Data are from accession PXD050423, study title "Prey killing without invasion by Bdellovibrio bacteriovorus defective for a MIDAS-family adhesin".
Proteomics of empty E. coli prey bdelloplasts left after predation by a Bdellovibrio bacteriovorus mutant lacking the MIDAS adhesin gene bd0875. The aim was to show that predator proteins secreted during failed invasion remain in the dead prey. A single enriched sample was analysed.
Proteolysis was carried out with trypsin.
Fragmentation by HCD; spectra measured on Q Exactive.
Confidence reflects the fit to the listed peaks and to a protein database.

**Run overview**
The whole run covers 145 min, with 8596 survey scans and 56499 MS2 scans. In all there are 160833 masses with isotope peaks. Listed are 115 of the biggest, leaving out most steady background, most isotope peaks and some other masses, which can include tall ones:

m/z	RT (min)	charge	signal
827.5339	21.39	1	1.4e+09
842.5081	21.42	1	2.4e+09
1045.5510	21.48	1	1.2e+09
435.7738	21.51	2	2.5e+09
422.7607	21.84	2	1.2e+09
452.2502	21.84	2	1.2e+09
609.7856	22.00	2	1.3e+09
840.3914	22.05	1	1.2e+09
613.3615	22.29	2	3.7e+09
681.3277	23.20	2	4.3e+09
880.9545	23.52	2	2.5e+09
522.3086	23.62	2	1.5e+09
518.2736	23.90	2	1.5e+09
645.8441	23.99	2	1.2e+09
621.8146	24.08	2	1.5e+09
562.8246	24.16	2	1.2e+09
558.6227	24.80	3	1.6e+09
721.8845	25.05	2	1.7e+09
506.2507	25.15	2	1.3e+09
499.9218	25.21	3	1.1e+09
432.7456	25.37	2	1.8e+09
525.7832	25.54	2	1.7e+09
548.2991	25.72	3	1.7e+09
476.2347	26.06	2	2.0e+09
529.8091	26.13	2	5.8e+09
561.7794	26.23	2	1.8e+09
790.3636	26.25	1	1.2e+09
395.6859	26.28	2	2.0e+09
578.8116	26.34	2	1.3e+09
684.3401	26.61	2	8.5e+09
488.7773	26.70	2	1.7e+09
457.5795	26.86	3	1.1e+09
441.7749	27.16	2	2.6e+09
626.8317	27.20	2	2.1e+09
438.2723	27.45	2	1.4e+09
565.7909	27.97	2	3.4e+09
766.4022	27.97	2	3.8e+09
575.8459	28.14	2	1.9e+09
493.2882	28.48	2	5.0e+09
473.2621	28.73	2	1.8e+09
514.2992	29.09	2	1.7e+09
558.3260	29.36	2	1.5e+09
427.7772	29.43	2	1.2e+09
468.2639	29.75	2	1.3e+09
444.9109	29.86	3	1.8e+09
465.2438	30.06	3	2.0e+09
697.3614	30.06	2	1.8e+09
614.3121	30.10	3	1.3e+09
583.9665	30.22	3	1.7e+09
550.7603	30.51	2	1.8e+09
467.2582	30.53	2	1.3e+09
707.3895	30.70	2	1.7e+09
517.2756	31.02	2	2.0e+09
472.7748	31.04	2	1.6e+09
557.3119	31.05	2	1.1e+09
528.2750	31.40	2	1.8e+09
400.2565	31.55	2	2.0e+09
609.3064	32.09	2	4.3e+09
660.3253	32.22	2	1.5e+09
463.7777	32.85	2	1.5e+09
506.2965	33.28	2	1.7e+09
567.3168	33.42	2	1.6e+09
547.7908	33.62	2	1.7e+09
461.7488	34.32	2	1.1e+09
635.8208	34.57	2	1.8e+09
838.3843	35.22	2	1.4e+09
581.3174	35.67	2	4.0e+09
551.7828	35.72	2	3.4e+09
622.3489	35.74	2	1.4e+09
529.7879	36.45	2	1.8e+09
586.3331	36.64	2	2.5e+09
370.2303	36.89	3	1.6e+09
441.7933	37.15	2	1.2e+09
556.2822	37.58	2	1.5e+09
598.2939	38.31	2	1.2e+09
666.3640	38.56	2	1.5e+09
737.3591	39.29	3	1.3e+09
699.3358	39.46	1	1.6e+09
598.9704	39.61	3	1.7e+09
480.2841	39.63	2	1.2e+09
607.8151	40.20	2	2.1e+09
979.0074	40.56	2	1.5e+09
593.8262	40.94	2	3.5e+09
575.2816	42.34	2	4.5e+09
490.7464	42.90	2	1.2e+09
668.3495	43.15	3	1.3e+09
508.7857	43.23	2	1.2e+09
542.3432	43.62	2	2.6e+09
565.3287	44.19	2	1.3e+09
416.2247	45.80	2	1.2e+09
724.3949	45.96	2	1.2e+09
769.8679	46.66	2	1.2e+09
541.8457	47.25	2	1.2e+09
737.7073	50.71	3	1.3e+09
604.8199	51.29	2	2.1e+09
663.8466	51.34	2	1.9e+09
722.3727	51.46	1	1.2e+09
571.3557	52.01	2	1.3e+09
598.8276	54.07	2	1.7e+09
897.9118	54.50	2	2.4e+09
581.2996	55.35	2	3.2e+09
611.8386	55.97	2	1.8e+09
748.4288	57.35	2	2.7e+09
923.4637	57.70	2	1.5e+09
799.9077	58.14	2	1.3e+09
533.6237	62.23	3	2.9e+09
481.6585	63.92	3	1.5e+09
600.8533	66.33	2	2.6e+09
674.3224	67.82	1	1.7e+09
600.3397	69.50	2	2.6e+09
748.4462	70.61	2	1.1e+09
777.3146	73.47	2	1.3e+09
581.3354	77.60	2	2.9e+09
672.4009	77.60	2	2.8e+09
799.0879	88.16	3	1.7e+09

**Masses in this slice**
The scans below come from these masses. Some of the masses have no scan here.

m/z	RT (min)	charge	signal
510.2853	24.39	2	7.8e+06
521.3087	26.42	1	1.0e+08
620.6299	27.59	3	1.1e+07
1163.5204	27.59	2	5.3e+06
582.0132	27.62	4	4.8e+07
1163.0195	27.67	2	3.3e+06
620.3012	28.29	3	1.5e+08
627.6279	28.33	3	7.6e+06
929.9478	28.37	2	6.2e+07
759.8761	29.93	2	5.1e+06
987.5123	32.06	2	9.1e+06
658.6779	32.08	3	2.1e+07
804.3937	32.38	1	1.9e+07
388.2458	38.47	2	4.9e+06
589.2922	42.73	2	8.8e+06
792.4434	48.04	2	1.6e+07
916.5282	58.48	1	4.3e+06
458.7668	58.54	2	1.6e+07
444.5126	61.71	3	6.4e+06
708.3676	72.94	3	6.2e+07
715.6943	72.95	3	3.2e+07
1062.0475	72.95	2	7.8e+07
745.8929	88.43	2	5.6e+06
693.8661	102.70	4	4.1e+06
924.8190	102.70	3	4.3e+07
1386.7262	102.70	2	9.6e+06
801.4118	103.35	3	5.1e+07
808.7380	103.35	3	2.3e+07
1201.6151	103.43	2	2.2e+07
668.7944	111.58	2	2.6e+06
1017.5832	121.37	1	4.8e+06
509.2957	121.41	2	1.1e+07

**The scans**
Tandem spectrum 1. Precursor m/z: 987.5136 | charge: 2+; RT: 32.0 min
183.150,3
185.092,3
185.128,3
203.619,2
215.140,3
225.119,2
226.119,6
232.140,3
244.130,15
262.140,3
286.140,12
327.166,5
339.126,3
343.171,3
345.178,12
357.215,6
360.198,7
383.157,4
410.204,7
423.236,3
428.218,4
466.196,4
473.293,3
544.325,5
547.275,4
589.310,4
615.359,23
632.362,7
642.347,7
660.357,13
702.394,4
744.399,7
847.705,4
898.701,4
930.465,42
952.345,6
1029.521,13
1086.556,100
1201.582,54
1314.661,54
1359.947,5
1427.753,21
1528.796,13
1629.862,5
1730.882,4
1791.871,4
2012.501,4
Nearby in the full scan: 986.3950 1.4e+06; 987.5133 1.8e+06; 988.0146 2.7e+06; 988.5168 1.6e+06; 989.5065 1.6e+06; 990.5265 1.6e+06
Top hit: KDTTTIIDGVGEEAAIQGR [0.98]
Annotated peaks: 1086.556 (y11), 1314.661 (y13), 1201.582 (y12), 930.465 (y9), 615.359 (y6), 1427.753 (y14), 244.130 (b2), 1029.521 (y10), 1528.796 (y15), 660.357 (b6), 345.178 (b3), 286.140 (IDG internal), 360.198 (y3), 744.399 (y7), 632.362 (a6), 642.347 (b6-18), 226.119 (b2-18), 1629.862 (y16), 327.166 (b3-18), 544.325 (y5), 428.218 (b4-18), 1730.882 (y17), 547.275 (b5), 215.140 (TI internal), 343.171 (y3-17), 232.140 (y2), 185.128 (AI internal)

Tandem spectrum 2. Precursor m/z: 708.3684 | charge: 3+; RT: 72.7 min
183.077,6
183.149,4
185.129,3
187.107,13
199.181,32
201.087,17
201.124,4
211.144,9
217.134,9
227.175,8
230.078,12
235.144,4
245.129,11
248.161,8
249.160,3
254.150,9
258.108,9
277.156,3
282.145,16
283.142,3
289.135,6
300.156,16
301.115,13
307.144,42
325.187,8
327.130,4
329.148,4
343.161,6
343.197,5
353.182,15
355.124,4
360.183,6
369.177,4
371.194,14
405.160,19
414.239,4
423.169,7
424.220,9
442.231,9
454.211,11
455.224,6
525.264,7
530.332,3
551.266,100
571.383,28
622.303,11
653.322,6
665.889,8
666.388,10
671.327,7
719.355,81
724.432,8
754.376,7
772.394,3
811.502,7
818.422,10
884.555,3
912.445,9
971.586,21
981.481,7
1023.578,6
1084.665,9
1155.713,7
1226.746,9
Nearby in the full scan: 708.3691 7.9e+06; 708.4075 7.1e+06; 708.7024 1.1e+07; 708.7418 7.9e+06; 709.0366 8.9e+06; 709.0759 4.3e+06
Top hit: EAVAATGATASVIYVPAPFC[+57.0215]K [0.99]
Annotated peaks: 551.266 (y4), 719.355 (y6), 307.144 (y2), 405.160 (PFC[+57.0215] internal), 201.087 (b2), 300.156 (b3), 282.145 (b3-18), 353.182 (b4-18), 371.194 (b4), 187.107 (SV internal), 622.303 (y5), 454.211 (y3), 245.129 (PF internal), 818.422 (y7), 424.220 (b5-18), 217.134 (PF-28 internal), 442.231 (b5), 912.445 (b11-18), 754.376 (b9-18), 525.264 (b6-18), 981.481 (y8), 360.183 (y6^2), 289.135 (y2-18), 653.322 (b8-18), 183.077 (b2-18), 343.197 (a4), 249.160 (IY-28 internal), 277.156 (IY internal)
Probable co-eluting peptide: LLDNAAADLAAISGQKPLITK (3+), giving 227.175 (b2), 248.161 (y2), 571.383 (y5), 884.555 (y8), 971.586 (y9), 1155.713 (y11), 1226.746 (y12)

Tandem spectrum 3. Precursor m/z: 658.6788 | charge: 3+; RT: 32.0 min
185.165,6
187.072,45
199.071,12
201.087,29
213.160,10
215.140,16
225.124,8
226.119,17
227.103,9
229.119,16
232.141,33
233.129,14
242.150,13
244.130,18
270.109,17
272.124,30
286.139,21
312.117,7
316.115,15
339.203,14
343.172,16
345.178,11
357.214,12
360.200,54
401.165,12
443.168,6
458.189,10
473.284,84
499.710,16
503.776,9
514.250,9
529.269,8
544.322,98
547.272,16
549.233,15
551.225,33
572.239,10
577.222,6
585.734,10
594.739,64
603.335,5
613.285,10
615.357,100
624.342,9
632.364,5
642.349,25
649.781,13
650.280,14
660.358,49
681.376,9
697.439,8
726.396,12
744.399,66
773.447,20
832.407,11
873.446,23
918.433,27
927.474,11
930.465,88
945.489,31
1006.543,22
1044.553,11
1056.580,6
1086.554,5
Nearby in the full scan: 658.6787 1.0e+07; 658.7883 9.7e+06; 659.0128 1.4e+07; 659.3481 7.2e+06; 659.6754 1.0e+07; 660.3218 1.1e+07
The same neutral mass as scan 1, in a different charge state and at about the same time. Recurring here: scan 1's b6, y2, y3, y5, y6, y7, y9 and y11.
Top hit: KDTTTIIDGVGEEAAIQGR [0.99]
Annotated peaks: 615.357 (y6), 544.322 (y5), 930.465 (y9), 473.284 (y4), 744.399 (y7), 360.200 (y3), 660.358 (b6), 187.072 (GE internal), 232.141 (y2), 945.489 (b9), 272.124 (DGV internal), 201.087 (EA internal), 642.349 (b6-18), 873.446 (y8), 286.139 (IDG internal), 773.447 (b7), 244.130 (b2), 226.119 (b2-18), 343.172 (y3-17), 547.272 (b5), 215.140 (TI internal), 229.119 (ID internal), 316.115 (GEE internal), 242.150 (IQ internal), 726.396 (y7-18), 401.165 (EEAA internal), 345.178 (b3), 1044.553 (b10), 927.474 (b9-18), 227.103 (b2-17), 529.269 (b5-18), 632.364 (a6), 1086.554 (y11)

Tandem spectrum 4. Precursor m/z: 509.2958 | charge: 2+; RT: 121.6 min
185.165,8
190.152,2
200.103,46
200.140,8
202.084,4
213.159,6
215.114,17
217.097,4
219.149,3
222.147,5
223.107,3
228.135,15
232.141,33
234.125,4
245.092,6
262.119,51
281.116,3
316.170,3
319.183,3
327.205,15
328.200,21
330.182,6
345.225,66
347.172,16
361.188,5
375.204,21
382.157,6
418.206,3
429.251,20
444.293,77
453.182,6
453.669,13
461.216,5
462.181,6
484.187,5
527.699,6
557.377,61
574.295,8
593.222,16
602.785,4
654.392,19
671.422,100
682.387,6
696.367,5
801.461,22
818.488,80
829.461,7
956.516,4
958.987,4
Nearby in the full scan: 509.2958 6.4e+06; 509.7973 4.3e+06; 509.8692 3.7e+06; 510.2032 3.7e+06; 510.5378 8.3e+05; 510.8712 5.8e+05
Top hit: [+43.0058]-GVFNLVLGR [0.90]
Annotated peaks: 671.422 (y6), 818.488 (y7), 444.293 (y4), 345.225 (y3), 557.377 (y5), 262.119 (FN internal), 200.103 (b2), 232.141 (y2), 801.461 (y7-17), 328.200 (y3-17), 375.204 (FNL internal), 654.392 (y6-17), 215.114 (y2-17), 347.172 (b3), 327.205 (NLV internal), 228.135 (NL internal), 574.295 (b5), 185.165 (LV-28 internal), 200.140 (NL-28 internal), 213.159 (LV internal), 461.216 (b4), 361.188 (VFN internal), 234.125 (FN-28 internal)

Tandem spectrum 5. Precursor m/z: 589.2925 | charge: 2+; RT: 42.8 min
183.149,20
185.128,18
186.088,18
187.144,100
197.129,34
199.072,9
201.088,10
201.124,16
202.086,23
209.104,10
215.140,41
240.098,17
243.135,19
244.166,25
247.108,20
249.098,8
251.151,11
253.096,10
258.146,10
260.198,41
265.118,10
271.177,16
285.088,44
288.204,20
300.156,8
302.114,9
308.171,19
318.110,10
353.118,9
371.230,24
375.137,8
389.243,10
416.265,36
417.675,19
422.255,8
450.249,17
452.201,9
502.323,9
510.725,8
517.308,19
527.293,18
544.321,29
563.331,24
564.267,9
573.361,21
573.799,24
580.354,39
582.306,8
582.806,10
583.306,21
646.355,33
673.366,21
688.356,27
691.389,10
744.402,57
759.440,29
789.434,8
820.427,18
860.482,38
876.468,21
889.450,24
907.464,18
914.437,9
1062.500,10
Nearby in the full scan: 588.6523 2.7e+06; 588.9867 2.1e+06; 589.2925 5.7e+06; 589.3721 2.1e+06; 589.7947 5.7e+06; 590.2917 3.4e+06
Top hit: WDSTDALELK [0.90]
Annotated peaks: 260.198 (y2), 371.230 (y3-18), 573.361 (y5), 876.468 (y8), 389.243 (y3), 302.114 (b2), 502.323 (y4), 789.434 (y7)

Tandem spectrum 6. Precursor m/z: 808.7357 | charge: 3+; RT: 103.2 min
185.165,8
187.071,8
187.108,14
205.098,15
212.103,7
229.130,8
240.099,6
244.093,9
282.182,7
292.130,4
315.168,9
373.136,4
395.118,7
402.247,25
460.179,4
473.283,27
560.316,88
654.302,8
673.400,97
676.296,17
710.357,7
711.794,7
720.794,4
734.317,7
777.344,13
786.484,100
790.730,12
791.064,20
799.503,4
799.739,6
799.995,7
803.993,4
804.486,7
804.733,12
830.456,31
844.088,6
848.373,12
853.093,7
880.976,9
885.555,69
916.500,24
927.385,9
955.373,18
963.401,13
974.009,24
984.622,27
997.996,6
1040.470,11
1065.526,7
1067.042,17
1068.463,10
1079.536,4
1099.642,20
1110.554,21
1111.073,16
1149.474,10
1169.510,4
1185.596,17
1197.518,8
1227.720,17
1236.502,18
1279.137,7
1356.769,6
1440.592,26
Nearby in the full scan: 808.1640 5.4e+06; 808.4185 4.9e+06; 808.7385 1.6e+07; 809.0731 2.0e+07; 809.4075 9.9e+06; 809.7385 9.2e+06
Top hit: none found

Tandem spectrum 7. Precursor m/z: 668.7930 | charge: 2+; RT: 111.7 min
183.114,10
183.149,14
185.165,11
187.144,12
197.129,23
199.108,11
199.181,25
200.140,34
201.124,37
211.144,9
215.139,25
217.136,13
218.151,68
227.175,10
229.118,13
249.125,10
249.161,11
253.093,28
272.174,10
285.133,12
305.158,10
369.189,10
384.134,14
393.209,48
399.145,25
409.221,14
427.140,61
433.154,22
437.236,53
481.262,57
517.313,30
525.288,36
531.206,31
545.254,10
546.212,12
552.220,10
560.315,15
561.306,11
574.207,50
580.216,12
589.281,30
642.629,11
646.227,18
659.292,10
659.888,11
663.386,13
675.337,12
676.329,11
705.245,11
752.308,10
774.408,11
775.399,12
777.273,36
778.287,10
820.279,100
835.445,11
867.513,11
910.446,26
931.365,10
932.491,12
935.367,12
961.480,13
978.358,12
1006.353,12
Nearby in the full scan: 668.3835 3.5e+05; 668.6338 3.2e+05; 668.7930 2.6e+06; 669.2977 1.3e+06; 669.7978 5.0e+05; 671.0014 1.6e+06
Top hit: [+43.0058]-MDHFMDWLAK [0.80]
Annotated peaks: 820.279 (b6), 218.151 (y2), 427.140 (b3), 574.207 (b4), 201.124 (y2-17), 200.140 (y2-18), 517.313 (y4), 910.446 (y7), 399.145 (a3), 433.154 (MDW internal), 1006.353 (b7), 978.358 (a7), 546.212 (a4), 705.245 (b5)

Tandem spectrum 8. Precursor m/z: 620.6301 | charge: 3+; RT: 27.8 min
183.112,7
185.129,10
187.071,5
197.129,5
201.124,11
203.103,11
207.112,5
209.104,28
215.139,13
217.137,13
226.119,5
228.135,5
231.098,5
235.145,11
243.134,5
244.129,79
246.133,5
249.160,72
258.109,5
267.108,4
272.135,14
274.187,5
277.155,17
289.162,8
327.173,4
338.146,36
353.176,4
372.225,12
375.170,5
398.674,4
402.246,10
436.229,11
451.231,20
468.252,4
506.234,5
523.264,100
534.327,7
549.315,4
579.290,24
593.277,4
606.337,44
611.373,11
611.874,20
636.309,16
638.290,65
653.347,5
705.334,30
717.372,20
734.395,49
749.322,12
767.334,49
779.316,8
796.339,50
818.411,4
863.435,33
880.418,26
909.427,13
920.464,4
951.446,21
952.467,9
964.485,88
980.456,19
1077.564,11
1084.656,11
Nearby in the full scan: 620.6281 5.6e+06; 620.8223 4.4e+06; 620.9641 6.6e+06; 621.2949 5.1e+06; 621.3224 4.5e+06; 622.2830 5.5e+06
Top hit: AHEIQGC[+57.0215]IALEN[+0.9840]SFNR [0.99]
Annotated peaks: 523.264 (y4), 638.290 (y5), 796.339 (b7), 767.334 (y6), 338.146 (b3), 705.334 (y12^2), 209.104 (b2), 880.418 (y7), 579.290 (b5), 951.446 (y8), 451.231 (b4), 980.456 (b9), 636.309 (b6), 272.135 (y2-17), 909.427 (b8), 215.139 (EI-28 internal), 749.322 (y6-18), 436.229 (y3), 185.129 (IA internal), 952.467 (a9), 289.162 (y2), 779.316 (b7-17), 226.119 (b4^2), 243.134 (EI internal), 506.234 (y4-17), 398.674 (b7^2), 267.108 (HE internal)

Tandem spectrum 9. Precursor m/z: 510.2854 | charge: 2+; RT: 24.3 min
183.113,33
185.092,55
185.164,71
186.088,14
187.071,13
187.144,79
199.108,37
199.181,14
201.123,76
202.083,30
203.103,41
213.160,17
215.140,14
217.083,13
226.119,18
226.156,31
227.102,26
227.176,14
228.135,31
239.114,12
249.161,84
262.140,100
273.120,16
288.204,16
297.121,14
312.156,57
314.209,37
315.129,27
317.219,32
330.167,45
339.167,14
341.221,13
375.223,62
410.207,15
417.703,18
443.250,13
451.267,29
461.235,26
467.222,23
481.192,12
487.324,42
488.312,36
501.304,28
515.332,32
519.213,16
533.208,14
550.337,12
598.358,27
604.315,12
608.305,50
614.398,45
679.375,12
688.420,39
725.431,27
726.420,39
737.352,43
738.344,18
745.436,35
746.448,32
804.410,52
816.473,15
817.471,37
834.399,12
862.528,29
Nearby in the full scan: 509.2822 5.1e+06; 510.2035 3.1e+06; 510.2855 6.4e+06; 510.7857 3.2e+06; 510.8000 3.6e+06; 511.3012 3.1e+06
Top hit: TTESLLIDK [0.99]
Annotated peaks: 262.140 (y2), 375.223 (y3), 185.092 (b2-18), 203.103 (b2), 688.420 (y6), 817.471 (y7), 488.312 (y4)

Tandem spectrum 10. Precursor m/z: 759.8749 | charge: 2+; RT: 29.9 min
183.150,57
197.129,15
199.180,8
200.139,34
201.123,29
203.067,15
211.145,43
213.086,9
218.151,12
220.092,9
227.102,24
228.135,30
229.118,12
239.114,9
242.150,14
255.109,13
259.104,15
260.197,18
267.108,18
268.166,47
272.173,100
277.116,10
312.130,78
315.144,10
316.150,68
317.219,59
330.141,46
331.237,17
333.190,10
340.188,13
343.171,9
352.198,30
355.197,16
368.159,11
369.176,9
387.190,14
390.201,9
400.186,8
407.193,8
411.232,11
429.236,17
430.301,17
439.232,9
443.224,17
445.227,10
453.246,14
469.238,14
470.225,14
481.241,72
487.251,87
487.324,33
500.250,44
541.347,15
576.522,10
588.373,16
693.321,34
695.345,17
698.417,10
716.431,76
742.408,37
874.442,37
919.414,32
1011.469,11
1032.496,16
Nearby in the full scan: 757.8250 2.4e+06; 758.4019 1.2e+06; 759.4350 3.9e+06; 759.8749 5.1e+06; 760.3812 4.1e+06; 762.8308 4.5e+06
Top hit: ITHEPDPEIPLGSN [0.99]
Annotated peaks: 487.251 (y5), 481.241 (b4), 268.166 (PLG internal), 693.321 (b6), 919.414 (b8), 352.198 (b3), 355.197 (PLGS internal), 1032.496 (b9), 197.129 (b2-18), 203.067 (y2-17), 259.104 (y3-18), 470.225 (y5-17), 469.238 (y5-18), 453.246 (a4), 340.188 (PEI internal), 368.159 (THE internal), 277.116 (y3), 390.201 (y4), 220.092 (y2)

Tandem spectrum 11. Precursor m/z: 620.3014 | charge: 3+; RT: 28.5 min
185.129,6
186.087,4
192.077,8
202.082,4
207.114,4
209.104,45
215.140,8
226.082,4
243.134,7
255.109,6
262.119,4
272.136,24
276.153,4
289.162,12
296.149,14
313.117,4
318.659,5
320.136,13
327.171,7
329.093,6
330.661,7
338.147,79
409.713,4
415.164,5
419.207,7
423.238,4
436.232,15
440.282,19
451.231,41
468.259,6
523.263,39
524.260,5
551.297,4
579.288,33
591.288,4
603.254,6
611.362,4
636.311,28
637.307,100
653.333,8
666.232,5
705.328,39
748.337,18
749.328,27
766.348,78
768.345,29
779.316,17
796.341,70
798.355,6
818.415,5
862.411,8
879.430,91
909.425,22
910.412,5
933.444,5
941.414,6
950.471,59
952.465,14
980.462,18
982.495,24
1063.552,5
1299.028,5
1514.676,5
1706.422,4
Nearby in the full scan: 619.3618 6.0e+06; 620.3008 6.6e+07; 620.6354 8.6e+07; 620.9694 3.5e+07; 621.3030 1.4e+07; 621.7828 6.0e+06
Relative to scan 8, this peptide measures about 0.99 Da lighter. Recurring here: that scan's b5, b6, b7, b8, b9, y2, y3 and y4. Moved by the same mass: that scan's y5 to 637.307, y6 to 766.348, y7 to 879.430, y8 to 950.471.
Top hit: AHEIQGC[+57.0215]IALENSFNR [0.99]
Annotated peaks: 637.307 (y5), 879.430 (y7), 338.147 (b3), 766.348 (y6), 796.341 (b7), 950.471 (y8), 209.104 (b2), 451.231 (b4), 523.263 (y4), 579.288 (b5), 768.345 (a7), 636.311 (b6), 749.328 (y6-17), 272.136 (y2-17), 909.425 (b8), 748.337 (y6-18), 980.462 (b9), 779.316 (b7-17), 436.232 (y3), 952.465 (a9), 320.136 (b3-18), 289.162 (y2), 215.140 (EI-28 internal), 862.411 (y7-17), 419.207 (y3-17), 243.134 (EI internal), 185.129 (IA internal), 933.444 (y8-17), 318.659 (b6^2), 1063.552 (y9), 423.238 (a4), 551.297 (a5), 186.087 (QG internal), 202.082 (NS internal), 262.119 (FN internal)

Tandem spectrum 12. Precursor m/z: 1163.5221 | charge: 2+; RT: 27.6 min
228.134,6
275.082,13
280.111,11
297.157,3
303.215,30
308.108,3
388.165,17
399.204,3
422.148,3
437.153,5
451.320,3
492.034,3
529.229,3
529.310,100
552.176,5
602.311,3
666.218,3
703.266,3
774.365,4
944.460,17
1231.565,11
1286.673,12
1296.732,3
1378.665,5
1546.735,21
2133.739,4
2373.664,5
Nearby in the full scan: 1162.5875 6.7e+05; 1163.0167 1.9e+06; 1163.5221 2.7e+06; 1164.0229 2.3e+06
Top hit: INC[+57.0215]FEDPAFTADYHDPEKR selected as M+1 [0.90]
Annotated peaks: 529.310 (y4), 303.215 (y2), 1546.735 (y13), 944.460 (y7), 388.165 (b3), 275.082 (NC[+57.0215] internal), 1231.565 (y10), 280.111 (C[+57.0215]F-28 internal), 228.134 (b2), 552.176 (C[+57.0215]FED internal), 437.153 (C[+57.0215]FE internal), 308.108 (C[+57.0215]F internal), 422.148 (NC[+57.0215]F internal)

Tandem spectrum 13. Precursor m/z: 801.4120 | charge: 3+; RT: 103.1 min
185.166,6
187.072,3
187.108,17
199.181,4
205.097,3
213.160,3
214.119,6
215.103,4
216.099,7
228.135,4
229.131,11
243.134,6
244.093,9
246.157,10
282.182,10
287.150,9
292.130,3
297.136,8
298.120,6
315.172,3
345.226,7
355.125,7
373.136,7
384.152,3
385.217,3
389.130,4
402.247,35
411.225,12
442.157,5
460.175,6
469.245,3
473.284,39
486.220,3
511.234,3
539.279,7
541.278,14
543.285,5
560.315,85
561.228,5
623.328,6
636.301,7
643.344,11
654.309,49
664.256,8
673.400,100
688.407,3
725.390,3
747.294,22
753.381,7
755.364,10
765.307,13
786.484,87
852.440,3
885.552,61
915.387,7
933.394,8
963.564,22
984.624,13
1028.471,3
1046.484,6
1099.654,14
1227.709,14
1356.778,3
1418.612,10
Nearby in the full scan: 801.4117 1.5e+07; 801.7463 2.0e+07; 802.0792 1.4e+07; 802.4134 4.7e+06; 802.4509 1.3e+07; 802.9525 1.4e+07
Top hit: GFSGEDATPALEGADVVLISAGVAR [0.99]
Annotated peaks: 673.400 (y7), 786.484 (y8), 560.315 (y6), 885.552 (y9), 473.284 (y5), 402.247 (y4), 747.294 (b8-18), 187.108 (DV-28 internal), 1099.654 (y11), 1227.709 (y13), 984.624 (y10), 765.307 (b8), 411.225 (PALE internal), 229.131 (y2-17), 246.157 (y2), 282.182 (PAL internal), 1418.612 (b15), 244.093 (GAD internal), 664.256 (b7), 933.394 (b10), 373.136 (GEDA internal), 345.226 (y3), 915.387 (b10-18), 539.279 (PALEGA internal), 216.099 (SAG internal), 1046.484 (b11), 243.134 (LE internal), 185.166 (VL-28 internal), 543.285 (y6-17), 389.130 (SGED internal), 228.135 (AGV internal), 215.103 (DV internal), 205.097 (b2), 187.072 (GE internal), 385.217 (y4-17), 213.160 (VL internal), 1028.471 (b11-18), 292.130 (b3)

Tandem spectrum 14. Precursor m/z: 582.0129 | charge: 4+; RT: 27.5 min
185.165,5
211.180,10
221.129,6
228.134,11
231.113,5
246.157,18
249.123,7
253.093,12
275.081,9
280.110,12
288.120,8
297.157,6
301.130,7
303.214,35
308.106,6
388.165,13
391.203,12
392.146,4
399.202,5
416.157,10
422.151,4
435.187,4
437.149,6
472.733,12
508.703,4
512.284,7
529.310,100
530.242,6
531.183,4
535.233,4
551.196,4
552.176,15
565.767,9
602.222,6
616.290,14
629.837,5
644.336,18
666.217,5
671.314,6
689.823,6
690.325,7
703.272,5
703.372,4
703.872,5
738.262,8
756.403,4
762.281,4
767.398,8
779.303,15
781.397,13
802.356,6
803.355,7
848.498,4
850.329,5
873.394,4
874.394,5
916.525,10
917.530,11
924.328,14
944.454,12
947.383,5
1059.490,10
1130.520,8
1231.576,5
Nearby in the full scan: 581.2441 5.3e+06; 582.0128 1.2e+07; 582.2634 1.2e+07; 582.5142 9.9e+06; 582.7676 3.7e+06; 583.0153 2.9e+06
Top hit: INC[+57.0215]FEDPAFTADYHDPEKR [0.99]
Annotated peaks: 529.310 (y4), 303.214 (y2), 644.336 (y5), 779.303 (b6), 552.176 (C[+57.0215]FED internal), 616.290 (y10^2), 388.165 (b3), 781.397 (y6), 253.093 (HD internal), 280.110 (C[+57.0215]F-28 internal), 472.733 (y7^2), 391.203 (y6^2), 944.454 (y7), 228.134 (b2), 416.157 (DYH internal), 1059.490 (y8), 565.767 (y9^2), 275.081 (NC[+57.0215] internal), 288.120 (TAD internal), 1130.520 (y9), 249.123 (FT internal), 690.325 (y11^2 iso1), 301.130 (YH internal), 512.284 (y4-17), 689.823 (y11^2), 221.129 (FT-28 internal), 437.149 (C[+57.0215]FE internal), 530.242 (y8^2), 308.106 (C[+57.0215]F internal), 1231.576 (y10), 231.113 (FT-18 internal), 947.383 (b8), 422.151 (NC[+57.0215]F internal), 762.281 (b6-17), 535.233 (b4), 392.146 (FED internal), 435.187 (FTAD internal), 551.196 (NC[+57.0215]FE internal), 531.183 (DYHD internal)

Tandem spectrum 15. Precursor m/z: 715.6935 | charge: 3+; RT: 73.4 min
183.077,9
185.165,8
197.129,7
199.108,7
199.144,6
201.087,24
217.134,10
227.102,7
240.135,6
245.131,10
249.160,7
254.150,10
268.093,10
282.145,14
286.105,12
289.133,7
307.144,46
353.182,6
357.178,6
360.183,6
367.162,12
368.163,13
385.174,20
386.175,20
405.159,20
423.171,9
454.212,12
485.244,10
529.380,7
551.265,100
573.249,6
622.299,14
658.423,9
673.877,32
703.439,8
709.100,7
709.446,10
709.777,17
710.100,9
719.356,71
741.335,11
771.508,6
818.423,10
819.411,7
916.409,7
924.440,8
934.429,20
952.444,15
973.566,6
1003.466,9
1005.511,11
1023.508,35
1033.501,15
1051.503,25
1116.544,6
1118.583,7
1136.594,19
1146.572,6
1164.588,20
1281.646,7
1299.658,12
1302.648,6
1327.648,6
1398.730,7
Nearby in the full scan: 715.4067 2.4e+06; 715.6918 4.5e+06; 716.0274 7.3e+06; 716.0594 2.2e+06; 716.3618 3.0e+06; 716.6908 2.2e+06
Top hit: not identified

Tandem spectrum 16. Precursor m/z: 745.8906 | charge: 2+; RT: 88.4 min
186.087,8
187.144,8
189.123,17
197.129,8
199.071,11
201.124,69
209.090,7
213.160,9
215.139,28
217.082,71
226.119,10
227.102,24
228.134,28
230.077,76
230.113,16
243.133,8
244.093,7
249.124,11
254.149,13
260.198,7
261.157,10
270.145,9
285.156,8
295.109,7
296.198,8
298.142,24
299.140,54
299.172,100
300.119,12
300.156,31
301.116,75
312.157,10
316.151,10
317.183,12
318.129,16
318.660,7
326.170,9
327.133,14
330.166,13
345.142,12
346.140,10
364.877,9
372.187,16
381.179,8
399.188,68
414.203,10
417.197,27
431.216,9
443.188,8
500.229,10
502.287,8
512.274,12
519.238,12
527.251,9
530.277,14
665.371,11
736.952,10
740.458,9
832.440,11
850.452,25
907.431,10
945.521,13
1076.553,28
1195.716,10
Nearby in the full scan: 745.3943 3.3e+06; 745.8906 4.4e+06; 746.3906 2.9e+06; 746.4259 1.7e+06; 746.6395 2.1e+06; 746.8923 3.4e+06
Top hit: DNALMLSLLEENK selected as M+1 [0.90]
Annotated peaks: 299.172 (NAL internal), 230.077 (b2), 301.116 (b3), 1076.553 (y9), 372.187 (y3-18), 530.277 (y9-17^2), 945.521 (y8), 519.238 (y4), 832.440 (y7), 414.203 (b4), 261.157 (y2)

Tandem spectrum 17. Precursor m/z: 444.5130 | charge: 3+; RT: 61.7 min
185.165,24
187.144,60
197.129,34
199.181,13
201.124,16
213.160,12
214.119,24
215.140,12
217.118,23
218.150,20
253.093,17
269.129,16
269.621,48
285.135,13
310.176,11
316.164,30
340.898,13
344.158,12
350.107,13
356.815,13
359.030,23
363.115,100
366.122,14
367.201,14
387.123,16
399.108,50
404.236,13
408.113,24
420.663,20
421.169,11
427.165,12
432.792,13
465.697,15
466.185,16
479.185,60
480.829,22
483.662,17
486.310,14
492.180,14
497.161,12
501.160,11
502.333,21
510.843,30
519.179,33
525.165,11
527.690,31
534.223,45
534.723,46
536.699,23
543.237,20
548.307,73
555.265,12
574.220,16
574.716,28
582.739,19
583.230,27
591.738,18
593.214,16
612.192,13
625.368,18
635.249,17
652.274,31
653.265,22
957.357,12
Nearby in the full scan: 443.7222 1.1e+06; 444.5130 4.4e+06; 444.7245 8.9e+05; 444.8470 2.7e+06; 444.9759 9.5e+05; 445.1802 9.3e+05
Top hit: MDHFMDWLAK plus a calcium ion in place of two protons (+37.947 Da), site not determined [0.90]
Annotated peaks: 399.108 (b6-18^2), 534.723 (y8-17^2), 534.223 (y8-18^2), 652.274 (y5-18), 408.113 (b6^2), 653.265 (y5-17), 543.237 (y8^2), 218.150 (y2), 591.738 (y9-18^2), 466.185 (y7-17^2), 201.124 (y2-17), 593.214 (b9^2), 465.697 (y7-18^2), 366.122 (b3-18)

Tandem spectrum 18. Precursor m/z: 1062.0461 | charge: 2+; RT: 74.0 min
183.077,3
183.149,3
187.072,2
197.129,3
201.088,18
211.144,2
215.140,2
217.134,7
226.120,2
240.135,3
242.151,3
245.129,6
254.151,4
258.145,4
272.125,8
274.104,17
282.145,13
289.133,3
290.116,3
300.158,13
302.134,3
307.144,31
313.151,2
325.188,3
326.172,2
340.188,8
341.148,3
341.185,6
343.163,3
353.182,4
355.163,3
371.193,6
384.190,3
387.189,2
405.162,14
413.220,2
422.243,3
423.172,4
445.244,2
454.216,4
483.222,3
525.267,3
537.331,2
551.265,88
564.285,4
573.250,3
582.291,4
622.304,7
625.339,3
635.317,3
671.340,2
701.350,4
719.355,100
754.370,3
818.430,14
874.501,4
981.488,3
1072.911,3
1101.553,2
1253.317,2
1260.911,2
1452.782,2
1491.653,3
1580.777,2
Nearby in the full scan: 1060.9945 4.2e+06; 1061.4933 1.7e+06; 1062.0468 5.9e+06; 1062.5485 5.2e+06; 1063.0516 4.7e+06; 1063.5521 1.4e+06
The same neutral mass as scan 2, in a different charge state. Shared peaks include scan 2's b4, y2, y3, y4, y5, y6, y7 and y8.
Top hit: EAVAATGATASVIYVPAPFC[+57.0215]K [0.99]
Annotated peaks: 719.355 (y6), 551.265 (y4), 307.144 (y2), 201.088 (b2), 405.162 (PFC[+57.0215] internal), 818.430 (y7), 300.158 (b3), 282.145 (b3-18), 622.304 (y5), 217.134 (PF-28 internal), 245.129 (PF internal), 371.193 (b4), 454.216 (y3), 353.182 (b4-18), 582.291 (b7-18), 258.145 (ASV internal), 981.488 (y8), 197.129 (VP internal), 754.370 (b9-18), 242.151 (AVA internal), 240.135 (ASV-18 internal), 525.267 (b6-18), 573.250 (PAPFC[+57.0215] internal), 289.133 (y2-18), 183.077 (b2-18), 290.116 (y2-17), 413.220 (PAPF internal), 1452.782 (y13), 671.340 (b8)

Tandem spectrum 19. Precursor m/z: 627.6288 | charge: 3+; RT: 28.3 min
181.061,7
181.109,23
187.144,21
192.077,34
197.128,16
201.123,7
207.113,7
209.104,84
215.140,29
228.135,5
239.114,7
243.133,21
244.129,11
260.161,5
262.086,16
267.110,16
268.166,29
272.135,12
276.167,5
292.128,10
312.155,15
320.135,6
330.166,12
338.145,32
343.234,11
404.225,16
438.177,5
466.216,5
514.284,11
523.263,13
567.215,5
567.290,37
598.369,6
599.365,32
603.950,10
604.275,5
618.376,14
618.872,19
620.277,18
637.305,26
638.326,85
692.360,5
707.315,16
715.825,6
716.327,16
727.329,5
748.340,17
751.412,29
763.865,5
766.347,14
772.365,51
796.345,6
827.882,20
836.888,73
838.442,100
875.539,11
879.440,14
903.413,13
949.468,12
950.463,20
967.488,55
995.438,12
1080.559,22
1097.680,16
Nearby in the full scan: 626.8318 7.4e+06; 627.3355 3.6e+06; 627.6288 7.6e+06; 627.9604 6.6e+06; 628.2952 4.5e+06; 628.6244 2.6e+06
Top hit: unidentified

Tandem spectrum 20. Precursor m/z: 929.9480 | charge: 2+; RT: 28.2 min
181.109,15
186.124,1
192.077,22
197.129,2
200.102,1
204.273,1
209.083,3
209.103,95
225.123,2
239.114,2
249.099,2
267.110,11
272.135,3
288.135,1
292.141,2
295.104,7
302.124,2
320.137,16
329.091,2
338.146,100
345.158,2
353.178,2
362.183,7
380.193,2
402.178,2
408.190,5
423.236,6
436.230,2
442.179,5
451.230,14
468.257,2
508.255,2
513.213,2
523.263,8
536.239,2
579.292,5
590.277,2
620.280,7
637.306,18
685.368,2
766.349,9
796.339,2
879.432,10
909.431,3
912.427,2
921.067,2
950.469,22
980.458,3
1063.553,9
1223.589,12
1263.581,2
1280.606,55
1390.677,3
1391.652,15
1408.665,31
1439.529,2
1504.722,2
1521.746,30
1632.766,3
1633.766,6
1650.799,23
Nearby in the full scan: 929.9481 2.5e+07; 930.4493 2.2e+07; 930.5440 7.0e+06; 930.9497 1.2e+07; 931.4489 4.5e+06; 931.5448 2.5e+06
The same neutral mass as scan 11, at another charge and at about the same time. Shared peaks include scan 11's b9, y3, y4, y5, y6, y7, y8 and y9.
Top hit: AHEIQGC[+57.0215]IALENSFNR [0.99]
Annotated peaks: 338.146 (b3), 209.103 (b2), 1280.606 (y11), 1408.665 (y12), 1521.746 (y13), 1650.799 (y14), 950.469 (y8), 637.306 (y5), 320.137 (b3-18), 181.109 (a2), 451.230 (b4), 1223.589 (y10), 267.110 (HE internal), 879.432 (y7), 1063.553 (y9), 766.349 (y6), 523.263 (y4), 362.183 (HEI-18 internal), 620.280 (y5-17), 423.236 (a4), 1633.766 (y14-17), 579.292 (b5), 980.458 (b9), 272.135 (y2-17), 909.431 (b8), 1504.722 (y13-17), 436.230 (y3), 796.339 (b7), 402.178 (GC[+57.0215]IA internal), 249.099 (HE-18 internal), 380.193 (HEI internal), 1263.581 (y11-17), 345.158 (C[+57.0215]IA internal), 508.255 (HEIQ internal), 239.114 (HE-28 internal)

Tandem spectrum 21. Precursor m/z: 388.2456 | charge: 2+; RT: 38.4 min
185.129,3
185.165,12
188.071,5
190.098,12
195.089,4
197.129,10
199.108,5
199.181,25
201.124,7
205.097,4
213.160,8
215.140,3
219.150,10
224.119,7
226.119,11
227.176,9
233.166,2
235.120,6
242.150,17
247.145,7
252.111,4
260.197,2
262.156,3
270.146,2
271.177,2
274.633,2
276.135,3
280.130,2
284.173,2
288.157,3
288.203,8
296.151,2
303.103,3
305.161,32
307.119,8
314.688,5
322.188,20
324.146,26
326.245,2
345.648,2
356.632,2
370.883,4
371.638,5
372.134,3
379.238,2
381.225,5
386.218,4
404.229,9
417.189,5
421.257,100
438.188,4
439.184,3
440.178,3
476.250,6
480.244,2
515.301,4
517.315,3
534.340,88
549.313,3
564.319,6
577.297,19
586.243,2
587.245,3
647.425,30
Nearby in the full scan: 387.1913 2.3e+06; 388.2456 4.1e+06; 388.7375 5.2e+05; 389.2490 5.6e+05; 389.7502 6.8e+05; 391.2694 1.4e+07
Top hit: GALIVFR [0.95]
Annotated peaks: 421.257 (y3), 534.340 (y4), 305.161 (y2-17), 647.425 (y5), 199.181 (LI-28 internal), 322.188 (y2), 242.150 (b3), 185.165 (IV-28 internal), 219.150 (VF-28 internal), 227.176 (LI internal), 404.229 (y3-17), 213.160 (IV internal), 247.145 (VF internal), 517.315 (y4-17), 185.129 (AL internal), 379.238 (parent-18^2), 326.245 (LIV internal)

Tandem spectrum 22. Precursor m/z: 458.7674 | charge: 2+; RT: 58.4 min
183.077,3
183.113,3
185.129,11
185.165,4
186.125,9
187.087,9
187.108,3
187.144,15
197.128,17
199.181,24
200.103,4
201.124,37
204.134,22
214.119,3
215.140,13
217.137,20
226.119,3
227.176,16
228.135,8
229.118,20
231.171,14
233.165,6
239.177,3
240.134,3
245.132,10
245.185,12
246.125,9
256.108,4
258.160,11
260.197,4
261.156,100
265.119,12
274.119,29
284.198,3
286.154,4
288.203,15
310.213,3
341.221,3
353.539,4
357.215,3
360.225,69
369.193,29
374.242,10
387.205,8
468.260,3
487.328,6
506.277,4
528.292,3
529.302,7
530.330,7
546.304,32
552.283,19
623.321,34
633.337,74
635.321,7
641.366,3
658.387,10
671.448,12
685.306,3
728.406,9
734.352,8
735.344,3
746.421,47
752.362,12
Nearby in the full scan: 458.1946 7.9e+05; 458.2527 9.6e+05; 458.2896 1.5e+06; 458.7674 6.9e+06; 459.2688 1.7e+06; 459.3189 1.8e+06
Top hit: GILSWVGGK [0.99]
Annotated peaks: 261.156 (y3), 633.337 (y6), 360.225 (y4), 746.421 (y7), 546.304 (y5), 369.193 (LSW-18 internal), 204.134 (y2), 728.406 (y7-18), 186.125 (y2-18), 387.205 (LSW internal), 284.198 (b3), 187.108 (y2-17), 214.119 (VGG internal)

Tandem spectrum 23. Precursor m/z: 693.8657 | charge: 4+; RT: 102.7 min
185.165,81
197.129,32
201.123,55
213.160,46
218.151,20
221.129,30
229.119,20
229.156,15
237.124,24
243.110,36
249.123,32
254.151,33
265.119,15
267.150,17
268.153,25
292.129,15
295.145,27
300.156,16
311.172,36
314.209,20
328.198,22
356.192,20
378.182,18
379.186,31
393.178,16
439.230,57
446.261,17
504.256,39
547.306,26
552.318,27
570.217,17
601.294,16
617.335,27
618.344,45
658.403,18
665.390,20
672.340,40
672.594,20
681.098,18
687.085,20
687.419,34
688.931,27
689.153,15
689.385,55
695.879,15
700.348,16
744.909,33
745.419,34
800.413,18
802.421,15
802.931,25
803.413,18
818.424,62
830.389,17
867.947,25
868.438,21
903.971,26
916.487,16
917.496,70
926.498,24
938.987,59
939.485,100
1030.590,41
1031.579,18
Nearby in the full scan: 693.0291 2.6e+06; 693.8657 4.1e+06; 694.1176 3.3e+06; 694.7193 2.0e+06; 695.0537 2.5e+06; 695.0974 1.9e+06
Top hit: LVTYQTDANGQPVNQILVEAATDIAK [0.90]
Annotated peaks: 185.165 (a2), 917.496 (y9), 818.424 (y8), 439.230 (QPVN internal), 689.385 (y7), 201.123 (y2-17), 213.160 (b2), 618.344 (y6), 1030.590 (y10), 311.172 (PVN internal), 243.110 (ANG internal), 552.318 (PVNQI internal), 547.306 (y5), 314.209 (b3), 218.151 (y2), 356.192 (NQI internal), 800.413 (y8-18), 446.261 (y4), 393.178 (TYQ internal), 300.156 (VEA internal)

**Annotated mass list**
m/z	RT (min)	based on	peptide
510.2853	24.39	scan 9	TTESLLIDK
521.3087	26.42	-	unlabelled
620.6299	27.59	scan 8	AHEIQGC[+57.0215]IALEN[+0.9840]SFNR
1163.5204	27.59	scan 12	INC[+57.0215]FEDPAFTADYHDPEKR selected as M+1
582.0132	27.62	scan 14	INC[+57.0215]FEDPAFTADYHDPEKR
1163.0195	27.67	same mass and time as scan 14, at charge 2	INC[+57.0215]FEDPAFTADYHDPEKR
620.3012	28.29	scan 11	AHEIQGC[+57.0215]IALENSFNR
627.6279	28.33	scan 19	unlabelled
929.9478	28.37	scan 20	AHEIQGC[+57.0215]IALENSFNR
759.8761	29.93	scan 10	ITHEPDPEIPLGSN
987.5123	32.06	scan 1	KDTTTIIDGVGEEAAIQGR
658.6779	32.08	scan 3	KDTTTIIDGVGEEAAIQGR
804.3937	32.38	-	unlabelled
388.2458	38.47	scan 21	GALIVFR
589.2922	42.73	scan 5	WDSTDALELK
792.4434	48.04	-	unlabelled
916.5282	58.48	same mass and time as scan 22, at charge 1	GILSWVGGK
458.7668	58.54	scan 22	GILSWVGGK
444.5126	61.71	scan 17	MDHFMDWLAK + a calcium ion in place of two protons (+37.947 Da) (site open)
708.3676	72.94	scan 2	EAVAATGATASVIYVPAPFC[+57.0215]K
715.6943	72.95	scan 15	unlabelled
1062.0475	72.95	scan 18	EAVAATGATASVIYVPAPFC[+57.0215]K
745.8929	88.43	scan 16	DNALMLSLLEENK selected as M+1
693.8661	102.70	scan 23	LVTYQTDANGQPVNQILVEAATDIAK
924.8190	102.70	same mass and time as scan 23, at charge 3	LVTYQTDANGQPVNQILVEAATDIAK
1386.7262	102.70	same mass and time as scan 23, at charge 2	LVTYQTDANGQPVNQILVEAATDIAK
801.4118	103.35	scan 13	GFSGEDATPALEGADVVLISAGVAR
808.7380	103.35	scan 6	unlabelled
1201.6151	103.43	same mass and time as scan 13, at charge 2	GFSGEDATPALEGADVVLISAGVAR
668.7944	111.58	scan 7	[+43.0058]-MDHFMDWLAK (uncertain)
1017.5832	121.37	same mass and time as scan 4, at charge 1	[+43.0058]-GVFNLVLGR
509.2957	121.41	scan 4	[+43.0058]-GVFNLVLGR